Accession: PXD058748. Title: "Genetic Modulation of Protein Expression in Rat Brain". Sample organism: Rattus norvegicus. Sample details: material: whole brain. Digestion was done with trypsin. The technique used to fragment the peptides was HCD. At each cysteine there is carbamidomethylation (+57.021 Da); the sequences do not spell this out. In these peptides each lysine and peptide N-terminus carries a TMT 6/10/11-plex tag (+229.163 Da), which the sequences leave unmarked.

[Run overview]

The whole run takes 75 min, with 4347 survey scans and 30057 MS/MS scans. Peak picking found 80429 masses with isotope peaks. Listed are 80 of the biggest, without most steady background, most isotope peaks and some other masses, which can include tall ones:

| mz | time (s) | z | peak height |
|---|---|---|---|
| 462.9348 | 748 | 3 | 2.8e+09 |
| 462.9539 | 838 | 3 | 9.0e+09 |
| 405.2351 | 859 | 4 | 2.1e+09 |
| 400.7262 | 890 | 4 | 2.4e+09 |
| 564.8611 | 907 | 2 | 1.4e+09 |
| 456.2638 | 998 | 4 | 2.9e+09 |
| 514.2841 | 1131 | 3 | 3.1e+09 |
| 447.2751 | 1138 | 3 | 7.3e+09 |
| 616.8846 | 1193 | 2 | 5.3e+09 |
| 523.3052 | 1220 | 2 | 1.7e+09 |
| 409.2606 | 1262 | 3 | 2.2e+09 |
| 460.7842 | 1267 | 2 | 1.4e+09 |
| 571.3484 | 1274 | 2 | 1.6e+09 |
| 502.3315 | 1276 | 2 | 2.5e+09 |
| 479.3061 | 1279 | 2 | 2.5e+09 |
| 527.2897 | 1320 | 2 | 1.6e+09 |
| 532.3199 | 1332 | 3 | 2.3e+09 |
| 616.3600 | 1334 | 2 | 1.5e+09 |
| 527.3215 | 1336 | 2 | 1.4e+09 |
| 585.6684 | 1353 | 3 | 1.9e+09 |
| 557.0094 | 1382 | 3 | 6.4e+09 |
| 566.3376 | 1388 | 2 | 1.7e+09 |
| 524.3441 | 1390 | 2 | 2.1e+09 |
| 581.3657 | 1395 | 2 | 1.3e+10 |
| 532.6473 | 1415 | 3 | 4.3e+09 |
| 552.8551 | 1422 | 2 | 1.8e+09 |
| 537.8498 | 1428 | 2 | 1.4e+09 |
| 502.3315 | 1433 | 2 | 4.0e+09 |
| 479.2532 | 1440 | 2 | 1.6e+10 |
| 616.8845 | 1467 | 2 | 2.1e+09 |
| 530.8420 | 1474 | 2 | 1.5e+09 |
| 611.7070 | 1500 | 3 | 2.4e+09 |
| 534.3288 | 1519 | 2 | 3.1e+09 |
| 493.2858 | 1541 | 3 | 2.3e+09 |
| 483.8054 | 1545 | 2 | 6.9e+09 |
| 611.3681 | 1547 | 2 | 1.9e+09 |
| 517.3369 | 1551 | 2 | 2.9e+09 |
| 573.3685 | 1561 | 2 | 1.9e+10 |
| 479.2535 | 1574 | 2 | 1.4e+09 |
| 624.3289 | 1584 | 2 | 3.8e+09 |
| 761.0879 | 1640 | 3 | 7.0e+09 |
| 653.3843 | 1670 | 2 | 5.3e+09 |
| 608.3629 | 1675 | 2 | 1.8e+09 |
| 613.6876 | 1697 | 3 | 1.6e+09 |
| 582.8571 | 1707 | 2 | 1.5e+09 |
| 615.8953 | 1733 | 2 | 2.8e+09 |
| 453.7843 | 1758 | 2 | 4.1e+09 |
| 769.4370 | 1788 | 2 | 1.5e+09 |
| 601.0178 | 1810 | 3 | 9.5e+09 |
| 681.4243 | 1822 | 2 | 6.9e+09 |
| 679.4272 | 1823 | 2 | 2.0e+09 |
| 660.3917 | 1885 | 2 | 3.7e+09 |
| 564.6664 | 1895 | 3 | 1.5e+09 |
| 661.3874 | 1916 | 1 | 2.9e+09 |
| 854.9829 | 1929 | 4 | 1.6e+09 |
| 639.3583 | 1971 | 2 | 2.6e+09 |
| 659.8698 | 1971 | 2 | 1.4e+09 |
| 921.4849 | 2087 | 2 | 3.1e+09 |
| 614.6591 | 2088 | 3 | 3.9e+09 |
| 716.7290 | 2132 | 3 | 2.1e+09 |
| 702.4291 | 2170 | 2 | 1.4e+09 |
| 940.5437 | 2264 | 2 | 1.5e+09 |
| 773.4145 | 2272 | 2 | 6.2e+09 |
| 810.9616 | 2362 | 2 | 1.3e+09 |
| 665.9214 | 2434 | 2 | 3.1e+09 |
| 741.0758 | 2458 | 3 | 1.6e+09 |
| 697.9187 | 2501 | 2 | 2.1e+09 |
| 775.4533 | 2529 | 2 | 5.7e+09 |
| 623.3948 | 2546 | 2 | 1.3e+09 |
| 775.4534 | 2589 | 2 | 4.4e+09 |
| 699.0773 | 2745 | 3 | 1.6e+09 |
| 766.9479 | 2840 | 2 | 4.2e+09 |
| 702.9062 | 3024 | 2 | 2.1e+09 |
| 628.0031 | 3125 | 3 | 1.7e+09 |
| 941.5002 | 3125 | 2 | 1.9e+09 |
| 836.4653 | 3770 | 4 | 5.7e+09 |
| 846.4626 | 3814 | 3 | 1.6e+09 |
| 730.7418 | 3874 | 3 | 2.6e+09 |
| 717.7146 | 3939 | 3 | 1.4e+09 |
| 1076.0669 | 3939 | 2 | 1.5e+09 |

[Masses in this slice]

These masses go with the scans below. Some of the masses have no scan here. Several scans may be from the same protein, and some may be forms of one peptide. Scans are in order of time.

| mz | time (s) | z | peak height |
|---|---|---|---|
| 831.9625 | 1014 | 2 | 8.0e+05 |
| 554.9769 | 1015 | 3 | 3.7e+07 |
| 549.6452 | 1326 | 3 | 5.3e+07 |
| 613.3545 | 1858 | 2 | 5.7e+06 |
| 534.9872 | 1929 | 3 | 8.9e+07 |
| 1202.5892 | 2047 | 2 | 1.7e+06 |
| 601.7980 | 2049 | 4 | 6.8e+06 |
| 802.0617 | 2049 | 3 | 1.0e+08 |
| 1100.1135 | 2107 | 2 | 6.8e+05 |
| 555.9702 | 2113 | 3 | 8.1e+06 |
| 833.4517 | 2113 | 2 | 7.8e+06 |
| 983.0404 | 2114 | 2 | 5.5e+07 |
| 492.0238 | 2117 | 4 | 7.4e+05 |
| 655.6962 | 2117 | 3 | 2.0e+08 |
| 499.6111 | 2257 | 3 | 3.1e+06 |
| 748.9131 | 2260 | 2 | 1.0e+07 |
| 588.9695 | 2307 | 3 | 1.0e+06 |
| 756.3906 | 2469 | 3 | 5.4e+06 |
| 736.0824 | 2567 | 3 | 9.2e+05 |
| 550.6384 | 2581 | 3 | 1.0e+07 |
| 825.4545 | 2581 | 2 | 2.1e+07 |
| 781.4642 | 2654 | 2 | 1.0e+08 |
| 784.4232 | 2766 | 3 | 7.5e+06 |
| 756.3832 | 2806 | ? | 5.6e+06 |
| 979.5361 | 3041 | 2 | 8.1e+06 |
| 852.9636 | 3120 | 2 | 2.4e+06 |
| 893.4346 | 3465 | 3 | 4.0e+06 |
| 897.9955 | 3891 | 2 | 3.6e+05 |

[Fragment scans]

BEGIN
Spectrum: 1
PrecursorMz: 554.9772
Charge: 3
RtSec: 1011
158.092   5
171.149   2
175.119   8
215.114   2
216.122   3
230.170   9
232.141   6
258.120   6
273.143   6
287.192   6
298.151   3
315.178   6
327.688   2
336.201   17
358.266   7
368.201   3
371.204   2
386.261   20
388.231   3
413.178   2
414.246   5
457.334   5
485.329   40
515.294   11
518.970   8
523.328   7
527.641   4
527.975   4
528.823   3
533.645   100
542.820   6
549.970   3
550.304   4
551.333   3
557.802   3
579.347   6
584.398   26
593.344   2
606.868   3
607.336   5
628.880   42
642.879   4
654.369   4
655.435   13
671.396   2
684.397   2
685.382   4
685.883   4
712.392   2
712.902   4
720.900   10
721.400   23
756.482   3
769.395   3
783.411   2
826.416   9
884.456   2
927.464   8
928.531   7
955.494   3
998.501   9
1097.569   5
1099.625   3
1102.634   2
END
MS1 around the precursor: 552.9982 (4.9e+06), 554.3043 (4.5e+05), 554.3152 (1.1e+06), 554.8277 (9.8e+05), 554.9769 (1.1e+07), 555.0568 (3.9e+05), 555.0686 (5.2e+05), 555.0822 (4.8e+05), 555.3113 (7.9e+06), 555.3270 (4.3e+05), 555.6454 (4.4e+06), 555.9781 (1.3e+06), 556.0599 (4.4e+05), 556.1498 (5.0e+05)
Fragment ions: 175.12 (y1 +R) | 232.14 (y2 +G) | 368.20 (y6^2) | 287.19 (b1 +G) | 386.26 (b2 +V) | 485.33 (b3 +V) | 584.40 (b4 +V) | 655.44 (b5 +A) | 756.48 (b6 +T) | 928.53 (b8 +GD) | 542.82 (b9^2 +R) | 593.34 (b10^2 +T) | 642.88 (b11^2 +V) | 158.09 (y1-NH3) | 215.11 (y2-NH3) | 315.18 (y3-CH4SO) | 414.25 (y4-CH4SO) | 515.29 (y5-CH4SO) | 671.40 (y6-CH4SO) | 336.20 (y6-CH4SO^2) | 358.27 (a2) | 457.33 (a3) | 533.65 (precursor-CH4SO^3) | 230.17 (intact tag)
Leading candidate: GVVVATGDRTVM[+15.9949]GR [99%]
Source protein: Sodium/potassium-transporting ATPase subunit alpha-3 (Atp1a3, P06687)

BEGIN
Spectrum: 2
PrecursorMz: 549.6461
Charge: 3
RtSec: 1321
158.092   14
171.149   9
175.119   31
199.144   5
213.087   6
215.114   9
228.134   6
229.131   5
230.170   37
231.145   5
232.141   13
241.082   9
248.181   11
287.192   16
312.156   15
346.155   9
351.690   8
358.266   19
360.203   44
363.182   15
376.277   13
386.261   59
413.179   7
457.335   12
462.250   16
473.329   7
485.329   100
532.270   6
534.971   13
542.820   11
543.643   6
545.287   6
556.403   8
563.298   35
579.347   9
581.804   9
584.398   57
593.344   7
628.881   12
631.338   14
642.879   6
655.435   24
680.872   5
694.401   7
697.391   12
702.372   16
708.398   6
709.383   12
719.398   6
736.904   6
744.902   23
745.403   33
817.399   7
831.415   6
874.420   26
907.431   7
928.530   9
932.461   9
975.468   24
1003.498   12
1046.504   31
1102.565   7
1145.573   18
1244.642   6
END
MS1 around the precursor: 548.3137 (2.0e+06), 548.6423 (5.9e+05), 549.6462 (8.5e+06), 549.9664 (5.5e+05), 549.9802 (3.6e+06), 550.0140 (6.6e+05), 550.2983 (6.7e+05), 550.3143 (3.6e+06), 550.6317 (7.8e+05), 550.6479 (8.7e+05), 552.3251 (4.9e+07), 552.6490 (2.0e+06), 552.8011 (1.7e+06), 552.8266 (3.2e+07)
Relative to scan 1, the neutral mass is about 15.99 Da lighter. The peaks in common include that scan's b4, b5, b8, b9^2, b10^2, b11^2, y1 and y2. Shifted by that mass, divided by the ion's charge: scan 1's y6^2 to 360.20.
Fragment ions: 175.12 (y1 +R) | 232.14 (y2 +G) | 363.18 (y3 +M) | 462.25 (y4 +V) | 563.30 (y5 +T) | 719.40 (y6 +R) | 360.20 (y6^2) | 532.27 (y10^2) | 581.80 (y11^2 +V) | 631.34 (y12^2 +V) | 680.87 (y13^2 +V) | 287.19 (b1 +G) | 386.26 (b2 +V) | 485.33 (b3 +V) | 584.40 (b4 +V) | 655.44 (b5 +A) | 928.53 (b8 +TGD) | 542.82 (b9^2 +R) | 593.34 (b10^2 +T) | 642.88 (b11^2 +V) | 708.40 (b12^2 +M) | 736.90 (b13^2 +G) | 158.09 (y1-NH3) | 215.11 (y2-NH3) | 346.16 (y3-NH3) | 545.29 (y5-H2O) | 702.37 (y6-NH3) | 351.69 (y6-NH3^2) | 817.40 (y7-NH3) | 874.42 (y8-NH3) | 975.47 (y9-NH3) | 1046.50 (y10-NH3) | 1145.57 (y11-NH3) | 1244.64 (y12-NH3) | 358.27 (a2) | 457.34 (a3) | 556.40 (a4) | 543.64 (precursor-H2O^3) | 171.15 (int. VV-CO) | 199.14 (int. VV) | 230.17 (intact tag)
Leading candidate: GVVVATGDRTVMGR [99%]
Source protein: Sodium/potassium-transporting ATPase subunit alpha-3 (Atp1a3, P06687)

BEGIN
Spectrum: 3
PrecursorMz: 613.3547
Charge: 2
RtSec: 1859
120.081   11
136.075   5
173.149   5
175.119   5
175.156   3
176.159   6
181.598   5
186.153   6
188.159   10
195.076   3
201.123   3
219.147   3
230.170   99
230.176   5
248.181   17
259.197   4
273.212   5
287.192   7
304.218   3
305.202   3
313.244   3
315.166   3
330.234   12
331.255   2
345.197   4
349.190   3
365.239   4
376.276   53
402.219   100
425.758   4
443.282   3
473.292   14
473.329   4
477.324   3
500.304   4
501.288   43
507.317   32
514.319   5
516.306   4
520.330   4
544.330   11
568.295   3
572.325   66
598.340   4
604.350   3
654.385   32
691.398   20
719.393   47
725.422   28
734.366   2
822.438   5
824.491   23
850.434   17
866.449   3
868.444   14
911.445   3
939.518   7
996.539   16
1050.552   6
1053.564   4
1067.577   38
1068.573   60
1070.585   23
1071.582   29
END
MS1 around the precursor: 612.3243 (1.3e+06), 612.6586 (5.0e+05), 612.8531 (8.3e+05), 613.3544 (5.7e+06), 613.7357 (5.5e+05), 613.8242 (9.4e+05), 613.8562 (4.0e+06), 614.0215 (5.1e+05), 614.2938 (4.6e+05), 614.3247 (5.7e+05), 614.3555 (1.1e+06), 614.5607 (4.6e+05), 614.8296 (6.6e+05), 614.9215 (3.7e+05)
Fragment ions: 376.28 (y1 +K) | 507.32 (y2 +M) | 654.39 (y3 +F) | 725.42 (y4 +A) | 824.49 (y5 +V) | 939.52 (y6 +D) | 287.19 (b1 +G) | 402.22 (b2 +D) | 501.29 (b3 +V) | 572.33 (b4 +A) | 719.39 (b5 +F) | 850.43 (b6 +M) | 259.20 (a1) | 473.29 (a3) | 544.33 (a4) | 691.40 (a5) | 822.44 (a6) | 604.35 (precursor-H2O^2) | 120.08 (imm(F)) | 230.17 (intact tag)
Leading candidate: GDVAFMK [99%]
Source protein: Inhibitor of carbonic anhydrase (Inhca, A0ABK0LXQ3)

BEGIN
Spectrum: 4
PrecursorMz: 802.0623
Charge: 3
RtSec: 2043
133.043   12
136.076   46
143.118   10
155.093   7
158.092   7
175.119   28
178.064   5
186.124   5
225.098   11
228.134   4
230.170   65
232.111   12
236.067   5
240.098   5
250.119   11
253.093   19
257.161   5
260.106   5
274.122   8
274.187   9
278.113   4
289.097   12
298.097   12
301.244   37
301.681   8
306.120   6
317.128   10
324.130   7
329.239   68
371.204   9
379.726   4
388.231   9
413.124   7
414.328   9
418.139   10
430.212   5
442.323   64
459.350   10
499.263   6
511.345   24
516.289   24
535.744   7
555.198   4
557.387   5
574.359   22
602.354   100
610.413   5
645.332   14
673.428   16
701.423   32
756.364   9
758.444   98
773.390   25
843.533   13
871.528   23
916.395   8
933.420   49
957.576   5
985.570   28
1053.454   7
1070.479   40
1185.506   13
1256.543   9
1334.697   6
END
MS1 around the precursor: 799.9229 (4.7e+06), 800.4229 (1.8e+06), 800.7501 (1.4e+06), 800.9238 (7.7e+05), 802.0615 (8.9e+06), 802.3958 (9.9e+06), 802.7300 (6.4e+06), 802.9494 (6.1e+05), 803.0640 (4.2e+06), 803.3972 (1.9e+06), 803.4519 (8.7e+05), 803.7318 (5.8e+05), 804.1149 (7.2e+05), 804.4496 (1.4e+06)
Fragment ions: 175.12 (y1 +R) | 274.19 (y2 +V) | 388.23 (y3 +N) | 516.29 (y4 +Q) | 645.33 (y5 +E) | 773.39 (y6 +Q) | 933.42 (y7 +C) | 1070.48 (y8 +H) | 535.74 (y8^2) | 1185.51 (y9 +D) | 1256.54 (y10 +A) | 329.24 (b1 +V) | 442.32 (b2 +I) | 602.35 (b3 +C) | 701.42 (b4 +V) | 758.44 (b5 +G) | 871.53 (b6 +L) | 985.57 (b7 +N) | 1334.70 (b10 +YAD) | 158.09 (y1-NH3) | 257.16 (y2-NH3) | 371.20 (y3-NH3) | 499.26 (y4-NH3) | 756.36 (y6-NH3) | 916.40 (y7-NH3) | 1053.45 (y8-NH3) | 301.24 (a1) | 414.33 (a2) | 574.36 (a3) | 673.43 (a4) | 843.53 (a6) | 957.58 (a7) | 225.10 (int. DH-CO) | 228.13 (int. LN) | 232.11 (int. CV-CO) | 250.12 (int. NY-CO) | 253.09 (int. DH) | 260.11 (int. CV) | 274.12 (int. IC) | 278.11 (int. NY) | 289.10 (int. CQ) | 298.10 (int. HC) | 317.13 (int. CVG) | 324.13 (int. ADH) | 413.12 (int. DHC) | 418.14 (int. CQE) | 430.21 (int. ICVG) | 555.20 (int. HCQE) | 133.04 (imm(C(cam))) | 136.08 (imm(Y)) | 230.17 (intact tag)
Leading candidate: VICVGLNYADHCQEQNVR [99%]
Source protein: Oxaloacetate tautomerase Fahd2a, mitochondrial (Fahd2a, B2RYW9)

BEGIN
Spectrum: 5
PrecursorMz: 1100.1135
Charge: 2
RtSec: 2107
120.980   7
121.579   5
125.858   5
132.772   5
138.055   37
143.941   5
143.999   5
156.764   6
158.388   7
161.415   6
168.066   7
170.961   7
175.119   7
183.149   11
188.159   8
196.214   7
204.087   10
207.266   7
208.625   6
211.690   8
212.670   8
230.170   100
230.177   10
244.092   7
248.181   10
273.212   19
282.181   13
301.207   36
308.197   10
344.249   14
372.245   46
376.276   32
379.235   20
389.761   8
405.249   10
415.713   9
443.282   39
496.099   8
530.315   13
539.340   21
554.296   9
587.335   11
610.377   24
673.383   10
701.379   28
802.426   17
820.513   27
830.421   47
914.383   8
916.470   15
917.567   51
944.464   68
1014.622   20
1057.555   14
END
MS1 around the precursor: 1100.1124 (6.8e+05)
Fragment ions: 376.28 (y1 +K) | 539.34 (y2 +Y) | 610.38 (y3 +A) | 820.51 (y5 +PL) | 917.57 (y6 +P) | 1014.62 (y7 +P) | 301.21 (b1 +A) | 372.25 (b2 +A) | 443.28 (b3 +A) | 530.32 (b4 +S) | 587.34 (b5 +G) | 701.38 (b6 +N) | 830.42 (b7 +E) | 944.46 (b8 +N) | 1057.56 (b9 +I) | 273.21 (a1) | 344.25 (a2) | 673.38 (a6) | 802.43 (a7) | 916.47 (a8) | 244.09 (int. NE) | 282.18 (int. PLA) | 308.20 (int. PPL) | 379.24 (int. PPLA) | 405.25 (int. PPPL) | 230.17 (intact tag)
Leading candidate: AAASGNENIQPPPLAYK [99%]
Source protein: Rab3 GTPase-activating protein non-catalytic subunit (Rab3gap2, Q5U1Z0)

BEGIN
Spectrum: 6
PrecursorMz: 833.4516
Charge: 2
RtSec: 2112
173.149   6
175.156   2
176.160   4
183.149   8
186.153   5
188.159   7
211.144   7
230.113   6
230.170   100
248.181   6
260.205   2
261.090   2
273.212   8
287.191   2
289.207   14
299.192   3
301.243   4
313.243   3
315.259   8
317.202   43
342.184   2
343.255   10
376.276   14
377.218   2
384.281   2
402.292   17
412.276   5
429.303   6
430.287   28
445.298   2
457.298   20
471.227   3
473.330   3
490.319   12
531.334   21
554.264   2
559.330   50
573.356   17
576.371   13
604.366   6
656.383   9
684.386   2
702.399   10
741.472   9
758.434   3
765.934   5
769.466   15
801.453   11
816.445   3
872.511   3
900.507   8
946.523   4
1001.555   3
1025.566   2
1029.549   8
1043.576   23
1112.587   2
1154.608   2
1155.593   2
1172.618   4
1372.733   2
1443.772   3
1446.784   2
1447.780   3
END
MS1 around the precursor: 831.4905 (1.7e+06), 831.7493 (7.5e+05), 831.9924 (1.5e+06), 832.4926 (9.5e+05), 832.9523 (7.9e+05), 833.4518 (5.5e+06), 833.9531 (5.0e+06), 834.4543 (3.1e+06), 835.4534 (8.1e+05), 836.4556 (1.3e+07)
Fragment ions: 376.28 (y1 +K) | 490.32 (y2 +N) | 317.20 (b1 +S) | 430.29 (b2 +L) | 559.33 (b3 +E) | 656.38 (b4 +P) | 769.47 (b5 +L) | 900.51 (b6 +M) | 1029.55 (b7 +E) | 573.36 (y3-CH4SO) | 702.40 (y4-CH4SO) | 946.52 (y6-CH4SO) | 1043.58 (y7-CH4SO) | 1172.62 (y8-CH4SO) | 412.28 (b2-H2O) | 1112.59 (b8-CH4SO) | 289.21 (a1) | 402.29 (a2) | 531.33 (a3) | 741.47 (a5) | 872.51 (a6) | 1001.56 (a7) | 801.45 (precursor-CH4SO^2) | 342.18 (int. PLM) | 471.23 (int. EPLM) | 230.17 (intact tag)
Leading candidate: SLEPLMEM[+15.9949]NK [99%]
Source protein: Disks large homolog 2 (Dlg2, Q63622)

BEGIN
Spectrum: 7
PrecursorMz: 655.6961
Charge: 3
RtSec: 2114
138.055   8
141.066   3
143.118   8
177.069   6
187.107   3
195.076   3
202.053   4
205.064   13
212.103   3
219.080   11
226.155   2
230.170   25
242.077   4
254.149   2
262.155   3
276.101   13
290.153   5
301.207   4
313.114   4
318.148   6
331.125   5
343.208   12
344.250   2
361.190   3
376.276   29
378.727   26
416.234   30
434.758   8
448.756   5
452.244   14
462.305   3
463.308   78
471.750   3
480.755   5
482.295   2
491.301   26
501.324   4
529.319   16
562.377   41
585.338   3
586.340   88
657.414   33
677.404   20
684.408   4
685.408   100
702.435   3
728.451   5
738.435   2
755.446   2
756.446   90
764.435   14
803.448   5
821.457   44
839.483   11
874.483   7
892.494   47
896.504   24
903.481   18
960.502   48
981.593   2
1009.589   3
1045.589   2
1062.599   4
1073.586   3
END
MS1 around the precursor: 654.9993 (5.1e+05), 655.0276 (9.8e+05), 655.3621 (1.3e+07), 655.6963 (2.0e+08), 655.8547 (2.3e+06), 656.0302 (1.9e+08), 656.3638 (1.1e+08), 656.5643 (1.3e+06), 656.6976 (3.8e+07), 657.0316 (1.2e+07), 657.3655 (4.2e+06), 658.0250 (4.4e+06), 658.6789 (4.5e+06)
Fragment ions: 376.28 (y1 +K) | 463.31 (y2 +S) | 562.38 (y3 +V) | 677.40 (y4 +D) | 764.44 (y5 +S) | 821.46 (y6 +G) | 892.49 (y7 +A) | 1062.60 (y9 +GI) | 301.21 (b1 +A) | 416.23 (b2 +D) | 529.32 (b3 +I) | 586.34 (b4 +G) | 685.41 (b5 +V) | 756.45 (b6 +A) | 903.48 (b7 +M[+15.9949]) | 960.50 (b8 +G) | 1073.59 (b9 +I) | 803.45 (y6-H2O) | 874.48 (y7-H2O) | 738.44 (b6-H2O) | 839.48 (b7-CH4SO) | 896.50 (b8-CH4SO) | 1009.59 (b9-CH4SO) | 501.32 (a3) | 657.41 (a5) | 728.45 (a6) | 1045.59 (a9) | 177.07 (int. M[+15.9949]G-CO) | 187.11 (int. VS) | 205.06 (int. M[+15.9949]G) | 219.08 (int. AM[+15.9949]) | 276.10 (int. AM[+15.9949]G) | 318.15 (int. VAM[+15.9949]) | 331.13 (int. AGSD) | 230.17 (intact tag)
Leading candidate: ADIGVAM[+15.9949]GIAGSDVSK [99%]
Source protein: Sodium/potassium-transporting ATPase subunit alpha-3 (Atp1a3, P06687)

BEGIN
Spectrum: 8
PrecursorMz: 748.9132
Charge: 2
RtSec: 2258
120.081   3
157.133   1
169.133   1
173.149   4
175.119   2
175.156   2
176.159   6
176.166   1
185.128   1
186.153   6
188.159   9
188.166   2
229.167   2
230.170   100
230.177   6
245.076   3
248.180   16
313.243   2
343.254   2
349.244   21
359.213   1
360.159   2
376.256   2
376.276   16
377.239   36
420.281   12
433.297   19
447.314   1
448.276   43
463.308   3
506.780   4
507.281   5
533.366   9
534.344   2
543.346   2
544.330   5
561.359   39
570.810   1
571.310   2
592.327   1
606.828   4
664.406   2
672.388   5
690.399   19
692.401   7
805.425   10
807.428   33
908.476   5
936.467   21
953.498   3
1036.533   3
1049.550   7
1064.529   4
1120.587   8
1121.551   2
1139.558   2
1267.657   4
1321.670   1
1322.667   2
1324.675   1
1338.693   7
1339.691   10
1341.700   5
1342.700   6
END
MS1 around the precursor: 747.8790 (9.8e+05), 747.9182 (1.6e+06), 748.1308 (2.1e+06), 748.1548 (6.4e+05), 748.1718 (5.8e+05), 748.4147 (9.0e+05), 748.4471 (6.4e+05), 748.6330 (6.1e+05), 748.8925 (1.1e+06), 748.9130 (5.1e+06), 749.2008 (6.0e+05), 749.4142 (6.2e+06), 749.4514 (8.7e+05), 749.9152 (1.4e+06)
Fragment ions: 376.28 (y1 +K) | 433.30 (y2 +G) | 690.40 (y4 +EQ) | 805.43 (y5 +D) | 1049.55 (y7 +LM) | 1120.59 (y8 +A) | 377.24 (b1 +F) | 448.28 (b2 +A) | 561.36 (b3 +L) | 692.40 (b4 +M) | 807.43 (b5 +D) | 936.47 (b6 +E) | 1064.53 (b7 +Q) | 1121.55 (b8 +G) | 544.33 (y3-NH3) | 672.39 (y4-H2O) | 543.35 (b3-H2O) | 349.24 (a1) | 420.28 (a2) | 533.37 (a3) | 664.41 (a4) | 908.48 (a6) | 1036.53 (a7) | 157.13 (int. AL-CO) | 185.13 (int. AL) | 245.08 (int. DE) | 360.16 (int. LMD) | 120.08 (imm(F)) | 230.17 (intact tag)
Leading candidate: FALMDEQGK [99%]
Source protein: Complement C4 (C4, P08649)

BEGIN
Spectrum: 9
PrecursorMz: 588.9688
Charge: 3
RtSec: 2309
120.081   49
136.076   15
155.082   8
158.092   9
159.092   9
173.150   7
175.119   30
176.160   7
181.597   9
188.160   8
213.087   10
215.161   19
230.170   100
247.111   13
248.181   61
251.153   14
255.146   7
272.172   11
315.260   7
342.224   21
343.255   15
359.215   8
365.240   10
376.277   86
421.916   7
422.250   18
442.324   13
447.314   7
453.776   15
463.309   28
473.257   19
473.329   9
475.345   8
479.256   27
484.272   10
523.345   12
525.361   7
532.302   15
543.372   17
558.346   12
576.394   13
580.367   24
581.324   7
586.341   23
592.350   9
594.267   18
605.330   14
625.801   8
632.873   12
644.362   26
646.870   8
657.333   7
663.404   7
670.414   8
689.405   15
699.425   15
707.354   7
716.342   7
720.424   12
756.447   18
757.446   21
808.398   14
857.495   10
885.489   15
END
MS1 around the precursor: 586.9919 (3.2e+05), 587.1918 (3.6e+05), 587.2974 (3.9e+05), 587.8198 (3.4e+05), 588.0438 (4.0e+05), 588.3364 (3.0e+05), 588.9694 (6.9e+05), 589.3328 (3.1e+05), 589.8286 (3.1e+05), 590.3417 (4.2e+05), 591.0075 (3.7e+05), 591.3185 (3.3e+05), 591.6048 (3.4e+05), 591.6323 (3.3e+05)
Fragment ions: 175.12 (y1 +R) | 594.27 (y5) | 707.35 (y6 +L) | 808.40 (y7 +T) | 251.15 (b2^2 +RD) | 479.26 (b6^2) | 158.09 (y1-NH3) | 484.27 (b2-NH3) | 581.32 (b3-NH3) | 230.17 (intact tag)
Leading candidate: RDPLMDTLSSMNR [90%]
Source protein: Putative E3 ubiquitin-protein ligase UBR7 (Ubr7, F7F1G3)

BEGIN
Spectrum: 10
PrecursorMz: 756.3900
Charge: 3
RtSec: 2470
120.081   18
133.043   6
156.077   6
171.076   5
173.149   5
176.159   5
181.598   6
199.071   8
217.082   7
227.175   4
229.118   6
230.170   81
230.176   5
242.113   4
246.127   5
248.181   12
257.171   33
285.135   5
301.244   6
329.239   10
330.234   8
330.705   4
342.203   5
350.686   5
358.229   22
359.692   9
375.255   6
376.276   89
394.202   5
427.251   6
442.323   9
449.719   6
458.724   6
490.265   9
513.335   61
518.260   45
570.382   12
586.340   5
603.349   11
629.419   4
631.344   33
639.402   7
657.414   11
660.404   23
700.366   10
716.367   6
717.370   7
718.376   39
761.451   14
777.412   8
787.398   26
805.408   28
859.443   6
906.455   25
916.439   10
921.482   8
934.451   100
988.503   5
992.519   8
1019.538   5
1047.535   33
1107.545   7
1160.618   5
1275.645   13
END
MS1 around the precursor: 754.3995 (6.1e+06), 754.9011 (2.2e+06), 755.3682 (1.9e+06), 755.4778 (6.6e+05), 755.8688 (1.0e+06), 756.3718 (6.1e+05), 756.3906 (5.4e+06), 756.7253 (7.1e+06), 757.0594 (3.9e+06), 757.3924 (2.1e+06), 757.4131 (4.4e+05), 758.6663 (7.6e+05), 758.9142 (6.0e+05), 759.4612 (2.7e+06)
Fragment ions: 376.28 (y1 +K) | 513.34 (y2 +H) | 257.17 (y2^2) | 660.40 (y3 +F) | 330.71 (y3^2) | 761.45 (y4 +T) | 921.48 (y5 +C) | 992.52 (y6 +A) | 1107.55 (y7 +D) | 358.23 (b1 +Q) | 518.26 (b2 +C) | 631.34 (b3 +L) | 718.38 (b4 +S) | 805.41 (b5 +S) | 934.45 (b6 +E) | 1047.54 (b7 +L) | 1160.62 (b8 +L) | 1275.65 (b9 +D) | 700.37 (b4-H2O) | 787.40 (b5-H2O) | 916.44 (b6-H2O) | 330.23 (a1) | 490.27 (a2) | 603.35 (a3) | 777.41 (a5) | 906.46 (a6) | 1019.54 (a7) | 199.07 (int. SE-H2O) | 217.08 (int. SE) | 227.18 (int. LL) | 229.12 (int. LD) | 285.14 (int. FH) | 342.20 (int. LLD) | 120.08 (imm(F)) | 133.04 (imm(C(cam))) | 230.17 (intact tag)
Leading candidate: QCLSSELLDACTFHK [99%]
Source protein: Inhibitor of carbonic anhydrase (Inhca, A0ABK0LXQ3)

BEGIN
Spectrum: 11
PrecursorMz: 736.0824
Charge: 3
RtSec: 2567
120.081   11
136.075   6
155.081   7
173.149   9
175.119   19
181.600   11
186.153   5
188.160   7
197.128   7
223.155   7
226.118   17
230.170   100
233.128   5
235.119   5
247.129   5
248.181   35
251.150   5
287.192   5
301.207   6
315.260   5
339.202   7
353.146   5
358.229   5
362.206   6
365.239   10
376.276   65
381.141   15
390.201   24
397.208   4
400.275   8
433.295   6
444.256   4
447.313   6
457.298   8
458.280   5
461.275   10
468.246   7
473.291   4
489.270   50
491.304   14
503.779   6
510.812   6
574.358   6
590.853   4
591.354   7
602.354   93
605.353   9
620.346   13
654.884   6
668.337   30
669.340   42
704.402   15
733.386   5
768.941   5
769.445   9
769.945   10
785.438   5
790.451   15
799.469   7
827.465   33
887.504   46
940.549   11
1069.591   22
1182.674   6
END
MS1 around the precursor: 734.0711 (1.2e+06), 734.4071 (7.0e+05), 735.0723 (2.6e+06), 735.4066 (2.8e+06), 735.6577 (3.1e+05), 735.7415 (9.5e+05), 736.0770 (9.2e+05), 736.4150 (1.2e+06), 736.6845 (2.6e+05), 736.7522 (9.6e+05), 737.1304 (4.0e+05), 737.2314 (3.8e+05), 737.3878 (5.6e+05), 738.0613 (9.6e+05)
Fragment ions: 376.28 (y1 +K) | 491.30 (y2 +D) | 620.35 (y3 +E) | 790.45 (y5 +GL) | 887.50 (y6 +P) | 444.26 (y6^2) | 390.20 (b1 +C) | 489.27 (b2 +V) | 602.35 (b3 +L) | 827.47 (b5 +PQ) | 940.55 (b6 +L) | 1069.59 (b7 +E) | 1182.67 (b8 +L) | 473.29 (y2-H2O) | 503.78 (y7-H2O^2) | 785.44 (b12-NH3^2) | 362.21 (a1) | 461.28 (a2) | 574.36 (a3) | 799.47 (a5) | 155.08 (int. PG) | 223.16 (int. LH-CO) | 226.12 (int. PQ) | 235.12 (int. HP) | 251.15 (int. LH) | 339.20 (int. LPQ) | 397.21 (int. PGLE) | 468.25 (int. PQLE) | 230.17 (intact tag)
Leading candidate: CVLPQLELHPGLEDK [99%]
Source protein: E3 ubiquitin-protein ligase TRIM56 (Trim56, A6J044)

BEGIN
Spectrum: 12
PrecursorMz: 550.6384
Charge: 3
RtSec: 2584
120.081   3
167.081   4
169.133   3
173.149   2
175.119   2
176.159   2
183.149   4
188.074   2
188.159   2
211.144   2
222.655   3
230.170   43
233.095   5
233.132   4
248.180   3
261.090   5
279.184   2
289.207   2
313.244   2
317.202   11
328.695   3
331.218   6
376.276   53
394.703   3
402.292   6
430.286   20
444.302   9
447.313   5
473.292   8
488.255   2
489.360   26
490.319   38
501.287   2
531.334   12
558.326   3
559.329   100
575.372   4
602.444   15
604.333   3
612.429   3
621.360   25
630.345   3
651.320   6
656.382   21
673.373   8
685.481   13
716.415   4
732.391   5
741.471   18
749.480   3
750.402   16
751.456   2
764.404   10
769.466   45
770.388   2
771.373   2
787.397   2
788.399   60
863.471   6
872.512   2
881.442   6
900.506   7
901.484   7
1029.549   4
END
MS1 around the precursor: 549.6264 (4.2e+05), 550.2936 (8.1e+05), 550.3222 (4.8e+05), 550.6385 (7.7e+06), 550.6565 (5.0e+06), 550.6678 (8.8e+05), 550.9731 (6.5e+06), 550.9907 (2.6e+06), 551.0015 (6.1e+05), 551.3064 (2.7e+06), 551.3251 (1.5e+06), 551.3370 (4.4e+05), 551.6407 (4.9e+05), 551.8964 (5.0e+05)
Compared with scan 6, the neutral mass is about 16.00 Da lighter. The peaks in common include scan 6's b2, b3, b4, b5, b6, b7, y1 and y2.
Fragment ions: 376.28 (y1 +K) | 490.32 (y2 +N) | 621.36 (y3 +M) | 750.40 (y4 +E) | 881.44 (y5 +M) | 317.20 (b1 +S) | 430.29 (b2 +L) | 559.33 (b3 +E) | 656.38 (b4 +P) | 769.47 (b5 +L) | 900.51 (b6 +M) | 1029.55 (b7 +E) | 473.29 (y2-NH3) | 604.33 (y3-NH3) | 732.39 (y4-H2O) | 751.46 (b5-H2O) | 289.21 (a1) | 402.29 (a2) | 531.33 (a3) | 741.47 (a5) | 872.51 (a6) | 183.15 (int. PL-CO) | 211.14 (int. PL) | 233.10 (int. ME-CO) | 261.09 (int. ME) | 230.17 (intact tag)
Leading candidate: SLEPLMEMNK [99%]
Source protein: Disks large homolog 2 (Dlg2, Q63622)

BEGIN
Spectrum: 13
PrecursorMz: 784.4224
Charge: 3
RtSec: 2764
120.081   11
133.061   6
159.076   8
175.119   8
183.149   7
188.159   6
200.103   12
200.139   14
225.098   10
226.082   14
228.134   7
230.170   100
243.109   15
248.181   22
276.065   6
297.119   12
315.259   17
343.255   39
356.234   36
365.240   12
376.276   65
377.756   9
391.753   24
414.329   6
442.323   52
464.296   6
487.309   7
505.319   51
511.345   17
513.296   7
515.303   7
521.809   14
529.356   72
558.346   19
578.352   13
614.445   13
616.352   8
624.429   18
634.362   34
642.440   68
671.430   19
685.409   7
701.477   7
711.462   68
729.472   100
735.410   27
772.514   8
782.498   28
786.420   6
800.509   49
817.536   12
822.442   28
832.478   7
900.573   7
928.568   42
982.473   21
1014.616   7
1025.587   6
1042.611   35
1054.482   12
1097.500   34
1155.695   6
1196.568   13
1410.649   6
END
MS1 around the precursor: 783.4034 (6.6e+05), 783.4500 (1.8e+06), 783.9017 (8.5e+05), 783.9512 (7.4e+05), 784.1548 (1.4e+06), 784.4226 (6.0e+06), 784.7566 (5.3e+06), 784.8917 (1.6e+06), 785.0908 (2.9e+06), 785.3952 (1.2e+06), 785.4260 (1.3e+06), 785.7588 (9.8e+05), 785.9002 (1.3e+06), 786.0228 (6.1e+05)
Fragment ions: 376.28 (y1 +K) | 505.32 (y2 +E) | 634.36 (y3 +E) | 735.41 (y4 +T) | 822.44 (y5 +S) | 982.47 (y6 +C) | 1097.50 (y7 +D) | 1196.57 (y8 +V) | 343.26 (b1 +L) | 442.32 (b2 +V) | 529.36 (b3 +S) | 642.44 (b4 +L) | 729.47 (b5 +S) | 800.51 (b6 +A) | 928.57 (b7 +Q) | 1042.61 (b8 +N) | 1155.70 (b9 +L) | 487.31 (y2-H2O) | 616.35 (y3-H2O) | 511.35 (b3-H2O) | 624.43 (b4-H2O) | 711.46 (b5-H2O) | 782.50 (b6-H2O) | 1025.59 (b8-NH3) | 315.26 (a1) | 414.33 (a2) | 614.45 (a4) | 701.48 (a5) | 772.51 (a6) | 900.57 (a7) | 1014.62 (a8) | 159.08 (int. SA) | 200.10 (int. AQ) | 200.14 (int. NL-CO) | 228.13 (int. NL) | 243.11 (int. QN) | 276.07 (int. DC) | 230.17 (intact tag)
Leading candidate: LVSLSAQNLVDCSTEEK [99%]
Source protein: Cathepsin S (Ctss, Q02765)

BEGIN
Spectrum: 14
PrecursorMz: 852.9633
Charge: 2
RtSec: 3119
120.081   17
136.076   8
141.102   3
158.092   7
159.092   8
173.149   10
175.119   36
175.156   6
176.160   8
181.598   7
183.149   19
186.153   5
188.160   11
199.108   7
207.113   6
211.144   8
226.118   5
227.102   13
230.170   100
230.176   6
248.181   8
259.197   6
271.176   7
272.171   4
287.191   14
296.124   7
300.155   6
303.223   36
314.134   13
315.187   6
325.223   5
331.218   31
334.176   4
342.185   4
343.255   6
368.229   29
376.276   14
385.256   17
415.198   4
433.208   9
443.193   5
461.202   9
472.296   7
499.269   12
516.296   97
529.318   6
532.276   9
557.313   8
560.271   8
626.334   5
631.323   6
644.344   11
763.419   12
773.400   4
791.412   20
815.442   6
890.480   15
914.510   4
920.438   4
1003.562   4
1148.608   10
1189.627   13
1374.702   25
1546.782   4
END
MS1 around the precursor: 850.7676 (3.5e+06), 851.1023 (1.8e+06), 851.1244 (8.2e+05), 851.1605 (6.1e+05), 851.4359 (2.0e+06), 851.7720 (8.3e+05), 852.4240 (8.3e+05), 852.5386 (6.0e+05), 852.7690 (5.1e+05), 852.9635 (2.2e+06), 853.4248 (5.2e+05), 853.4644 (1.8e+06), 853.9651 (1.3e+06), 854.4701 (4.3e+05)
Fragment ions: 175.12 (y1 +R) | 385.26 (y3 +PI) | 516.30 (y4 +M) | 631.32 (y5 +D) | 815.44 (y7 +LA) | 914.51 (y8 +V) | 1148.61 (y10 +SF) | 1374.70 (y12 +PE) | 331.22 (b1 +T) | 557.31 (b3 +PE) | 644.34 (b4 +S) | 791.41 (b5 +F) | 890.48 (b6 +V) | 1003.56 (b7 +L) | 1189.63 (b9 +AD) | 158.09 (y1-NH3) | 271.18 (y2-NH3) | 368.23 (y3-NH3) | 499.27 (y4-NH3) | 626.33 (b4-H2O) | 773.40 (b5-H2O) | 303.22 (a1) | 529.32 (a3) | 763.42 (a5) | 183.15 (int. PI-CO) | 199.11 (int. PE-CO) | 211.14 (int. PI) | 227.10 (int. PE) | 296.12 (int. PES-H2O) | 300.16 (int. LAD) | 314.13 (int. PES) | 334.18 (int. SFV) | 342.19 (int. MPI) | 461.20 (int. PESF) | 560.27 (int. PESFV) | 120.08 (imm(F)) | 230.17 (intact tag)
Leading candidate: TPESFVLADMPIR [99%]
Source protein: Tyrosine-protein phosphatase non-receptor type 12 (Ptpn12, A6K5C4)

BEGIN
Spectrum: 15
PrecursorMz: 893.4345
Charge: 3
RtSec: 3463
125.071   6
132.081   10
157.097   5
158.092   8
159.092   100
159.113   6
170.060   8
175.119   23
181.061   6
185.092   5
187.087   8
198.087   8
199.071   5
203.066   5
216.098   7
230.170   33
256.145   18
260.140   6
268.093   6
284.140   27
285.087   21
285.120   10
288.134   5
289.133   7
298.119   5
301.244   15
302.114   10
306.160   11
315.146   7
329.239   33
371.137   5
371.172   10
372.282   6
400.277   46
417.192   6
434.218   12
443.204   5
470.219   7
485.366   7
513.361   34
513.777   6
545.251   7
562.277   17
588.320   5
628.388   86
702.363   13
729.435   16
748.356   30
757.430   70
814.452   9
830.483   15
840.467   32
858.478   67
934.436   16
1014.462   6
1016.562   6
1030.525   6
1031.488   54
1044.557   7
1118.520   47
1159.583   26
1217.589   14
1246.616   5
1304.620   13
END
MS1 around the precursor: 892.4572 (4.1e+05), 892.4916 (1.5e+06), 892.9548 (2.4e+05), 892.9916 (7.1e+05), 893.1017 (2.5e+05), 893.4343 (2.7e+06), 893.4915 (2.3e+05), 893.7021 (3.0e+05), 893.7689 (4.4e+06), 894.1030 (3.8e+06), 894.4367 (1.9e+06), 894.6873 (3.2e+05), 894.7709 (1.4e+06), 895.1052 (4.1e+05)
Fragment ions: 175.12 (y1 +R) | 306.16 (y2 +M) | 434.22 (y3 +Q) | 562.28 (y4 +Q) | 748.36 (y5 +W) | 934.44 (y6 +W) | 1031.49 (y7 +P) | 1118.52 (y8 +S) | 1217.59 (y9 +V) | 1304.62 (y10 +S) | 329.24 (b1 +V) | 400.28 (b2 +A) | 513.36 (b3 +I) | 628.39 (b4 +D) | 757.43 (b5 +E) | 858.48 (b6 +T) | 1044.56 (b7 +W) | 1159.58 (b8 +D) | 1246.62 (b9 +S) | 158.09 (y1-NH3) | 289.13 (y2-NH3) | 417.19 (y3-NH3) | 545.25 (y4-NH3) | 1014.46 (y7-NH3) | 840.47 (b6-H2O) | 301.24 (a1) | 372.28 (a2) | 485.37 (a3) | 729.44 (a5) | 830.48 (a6) | 1016.56 (a7) | 157.10 (int. SP-CO) | 185.09 (int. SP) | 198.09 (int. SQ-H2O) | 203.07 (int. DS) | 216.10 (int. SQ) | 256.15 (int. PW-CO) | 260.14 (int. TW-CO) | 284.14 (int. PW) | 288.13 (int. TW) | 302.11 (int. WD) | 315.15 (int. WQ) | 371.17 (int. SPW) | 443.20 (int. WQQ) | 470.22 (int. PWW) | 159.09 (imm(W)) | 230.17 (intact tag)
Leading candidate: VAIDETWDSQSVSPWWQQMR [99%]
Source protein: Rab3 GTPase-activating protein non-catalytic subunit (Rab3gap2, Q5U1Z0)

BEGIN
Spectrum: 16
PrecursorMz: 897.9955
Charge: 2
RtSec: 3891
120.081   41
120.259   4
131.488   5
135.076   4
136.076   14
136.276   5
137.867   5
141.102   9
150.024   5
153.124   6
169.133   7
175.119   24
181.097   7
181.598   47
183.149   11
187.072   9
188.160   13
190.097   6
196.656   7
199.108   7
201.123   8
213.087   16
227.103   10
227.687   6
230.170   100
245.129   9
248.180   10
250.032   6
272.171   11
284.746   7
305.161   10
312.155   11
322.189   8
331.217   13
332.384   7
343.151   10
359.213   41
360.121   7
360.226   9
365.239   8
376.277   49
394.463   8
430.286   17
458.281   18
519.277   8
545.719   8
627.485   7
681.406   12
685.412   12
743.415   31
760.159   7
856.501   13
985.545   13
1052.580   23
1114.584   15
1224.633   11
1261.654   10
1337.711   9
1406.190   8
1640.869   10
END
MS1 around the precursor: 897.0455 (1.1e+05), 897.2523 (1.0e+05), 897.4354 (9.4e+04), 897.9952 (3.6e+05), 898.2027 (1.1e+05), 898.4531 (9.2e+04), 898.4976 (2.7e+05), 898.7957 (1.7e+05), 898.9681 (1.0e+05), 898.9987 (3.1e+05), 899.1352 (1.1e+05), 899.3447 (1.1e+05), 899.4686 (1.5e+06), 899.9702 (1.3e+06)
Fragment ions: 175.12 (y1 +R) | 322.19 (y2 +F) | 681.41 (y5 +FLV) | 1052.58 (y8 +LEE) | 1224.63 (y10 +GD) | 1337.71 (y11 +L) | 359.21 (b1 +E) | 458.28 (b2 +V) | 743.42 (b5 +LGD) | 856.50 (b6 +L) | 985.55 (b7 +E) | 1114.58 (b8 +E) | 1261.65 (b9 +F) | 305.16 (y2-NH3) | 331.22 (a1) | 430.29 (a2) | 360.23 (int. FLV) | 120.08 (imm(F)) | 230.17 (intact tag)
Leading candidate: EVLGDLEEFLVFR [99%]
Source protein: Phospholipid-transporting ATPase ABCA3 (Abca3, A0A0G2K1Q8)

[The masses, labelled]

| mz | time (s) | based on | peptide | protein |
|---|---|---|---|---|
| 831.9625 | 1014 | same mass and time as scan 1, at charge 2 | GVVVATGDRTVM[+15.9949]GR | Atp1a3 |
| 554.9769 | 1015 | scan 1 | GVVVATGDRTVM[+15.9949]GR | Atp1a3 |
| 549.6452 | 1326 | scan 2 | GVVVATGDRTVMGR | Atp1a3 |
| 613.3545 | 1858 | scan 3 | GDVAFMK | Inhca |
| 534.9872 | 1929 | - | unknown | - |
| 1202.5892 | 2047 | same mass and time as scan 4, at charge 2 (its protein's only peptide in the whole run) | VICVGLNYADHCQEQNVR | Fahd2a (rests on one peptide) |
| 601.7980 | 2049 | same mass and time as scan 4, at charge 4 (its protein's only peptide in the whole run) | VICVGLNYADHCQEQNVR | Fahd2a (rests on one peptide) |
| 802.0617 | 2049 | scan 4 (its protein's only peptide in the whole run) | VICVGLNYADHCQEQNVR | Fahd2a (rests on one peptide) |
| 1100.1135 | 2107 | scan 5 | AAASGNENIQPPPLAYK | Rab3gap2 |
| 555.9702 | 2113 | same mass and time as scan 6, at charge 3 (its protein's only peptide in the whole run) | SLEPLMEM[+15.9949]NK | Dlg2 (rests on one peptide) |
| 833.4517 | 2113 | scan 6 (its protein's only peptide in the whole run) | SLEPLMEM[+15.9949]NK | Dlg2 (rests on one peptide) |
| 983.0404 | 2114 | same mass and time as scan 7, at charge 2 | ADIGVAM[+15.9949]GIAGSDVSK | Atp1a3 |
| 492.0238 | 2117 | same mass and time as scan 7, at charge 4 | ADIGVAM[+15.9949]GIAGSDVSK | Atp1a3 |
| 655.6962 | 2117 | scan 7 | ADIGVAM[+15.9949]GIAGSDVSK | Atp1a3 |
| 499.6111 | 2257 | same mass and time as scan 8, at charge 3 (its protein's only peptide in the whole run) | FALMDEQGK | C4 (rests on one peptide) |
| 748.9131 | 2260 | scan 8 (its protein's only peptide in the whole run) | FALMDEQGK | C4 (rests on one peptide) |
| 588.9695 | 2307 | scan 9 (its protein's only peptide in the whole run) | RDPLMDTLSSMNR | Ubr7 (rests on one peptide) |
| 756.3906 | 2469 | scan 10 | QCLSSELLDACTFHK | Inhca |
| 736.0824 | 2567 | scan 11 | CVLPQLELHPGLEDK | Trim56 |
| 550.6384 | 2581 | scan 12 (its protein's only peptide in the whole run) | SLEPLMEMNK | Dlg2 (rests on one peptide) |
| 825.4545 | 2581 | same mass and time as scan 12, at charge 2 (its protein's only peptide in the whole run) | SLEPLMEMNK | Dlg2 (rests on one peptide) |
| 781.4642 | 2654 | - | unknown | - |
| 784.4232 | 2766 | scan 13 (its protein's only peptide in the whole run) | LVSLSAQNLVDCSTEEK | Ctss (rests on one peptide) |
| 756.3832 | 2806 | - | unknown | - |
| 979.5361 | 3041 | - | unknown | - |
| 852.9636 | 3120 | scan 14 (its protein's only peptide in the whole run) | TPESFVLADMPIR | Ptpn12 (rests on one peptide) |
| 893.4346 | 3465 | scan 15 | VAIDETWDSQSVSPWWQQMR | Rab3gap2 |
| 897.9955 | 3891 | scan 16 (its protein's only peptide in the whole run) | EVLGDLEEFLVFR | Abca3 (rests on one peptide) |

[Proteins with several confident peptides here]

- Scans 1, 2 and 7: 2 peptides of Sodium/potassium-transporting ATPase subunit alpha-3 (Atp1a3, P06687). These scans cover residues 246-259 and 718-733 of its 1013 residues.
- Scans 3 and 10: 2 peptides of Inhibitor of carbonic anhydrase (Inhca, A0ABK0LXQ3). These scans cover residues 658-664 and 793-807 of its 808 residues.
- Scans 5 and 15: 2 peptides of Rab3 GTPase-activating protein non-catalytic subunit (Rab3gap2, Q5U1Z0). These scans cover residues 236-252 and 804-823 of its 1386 residues.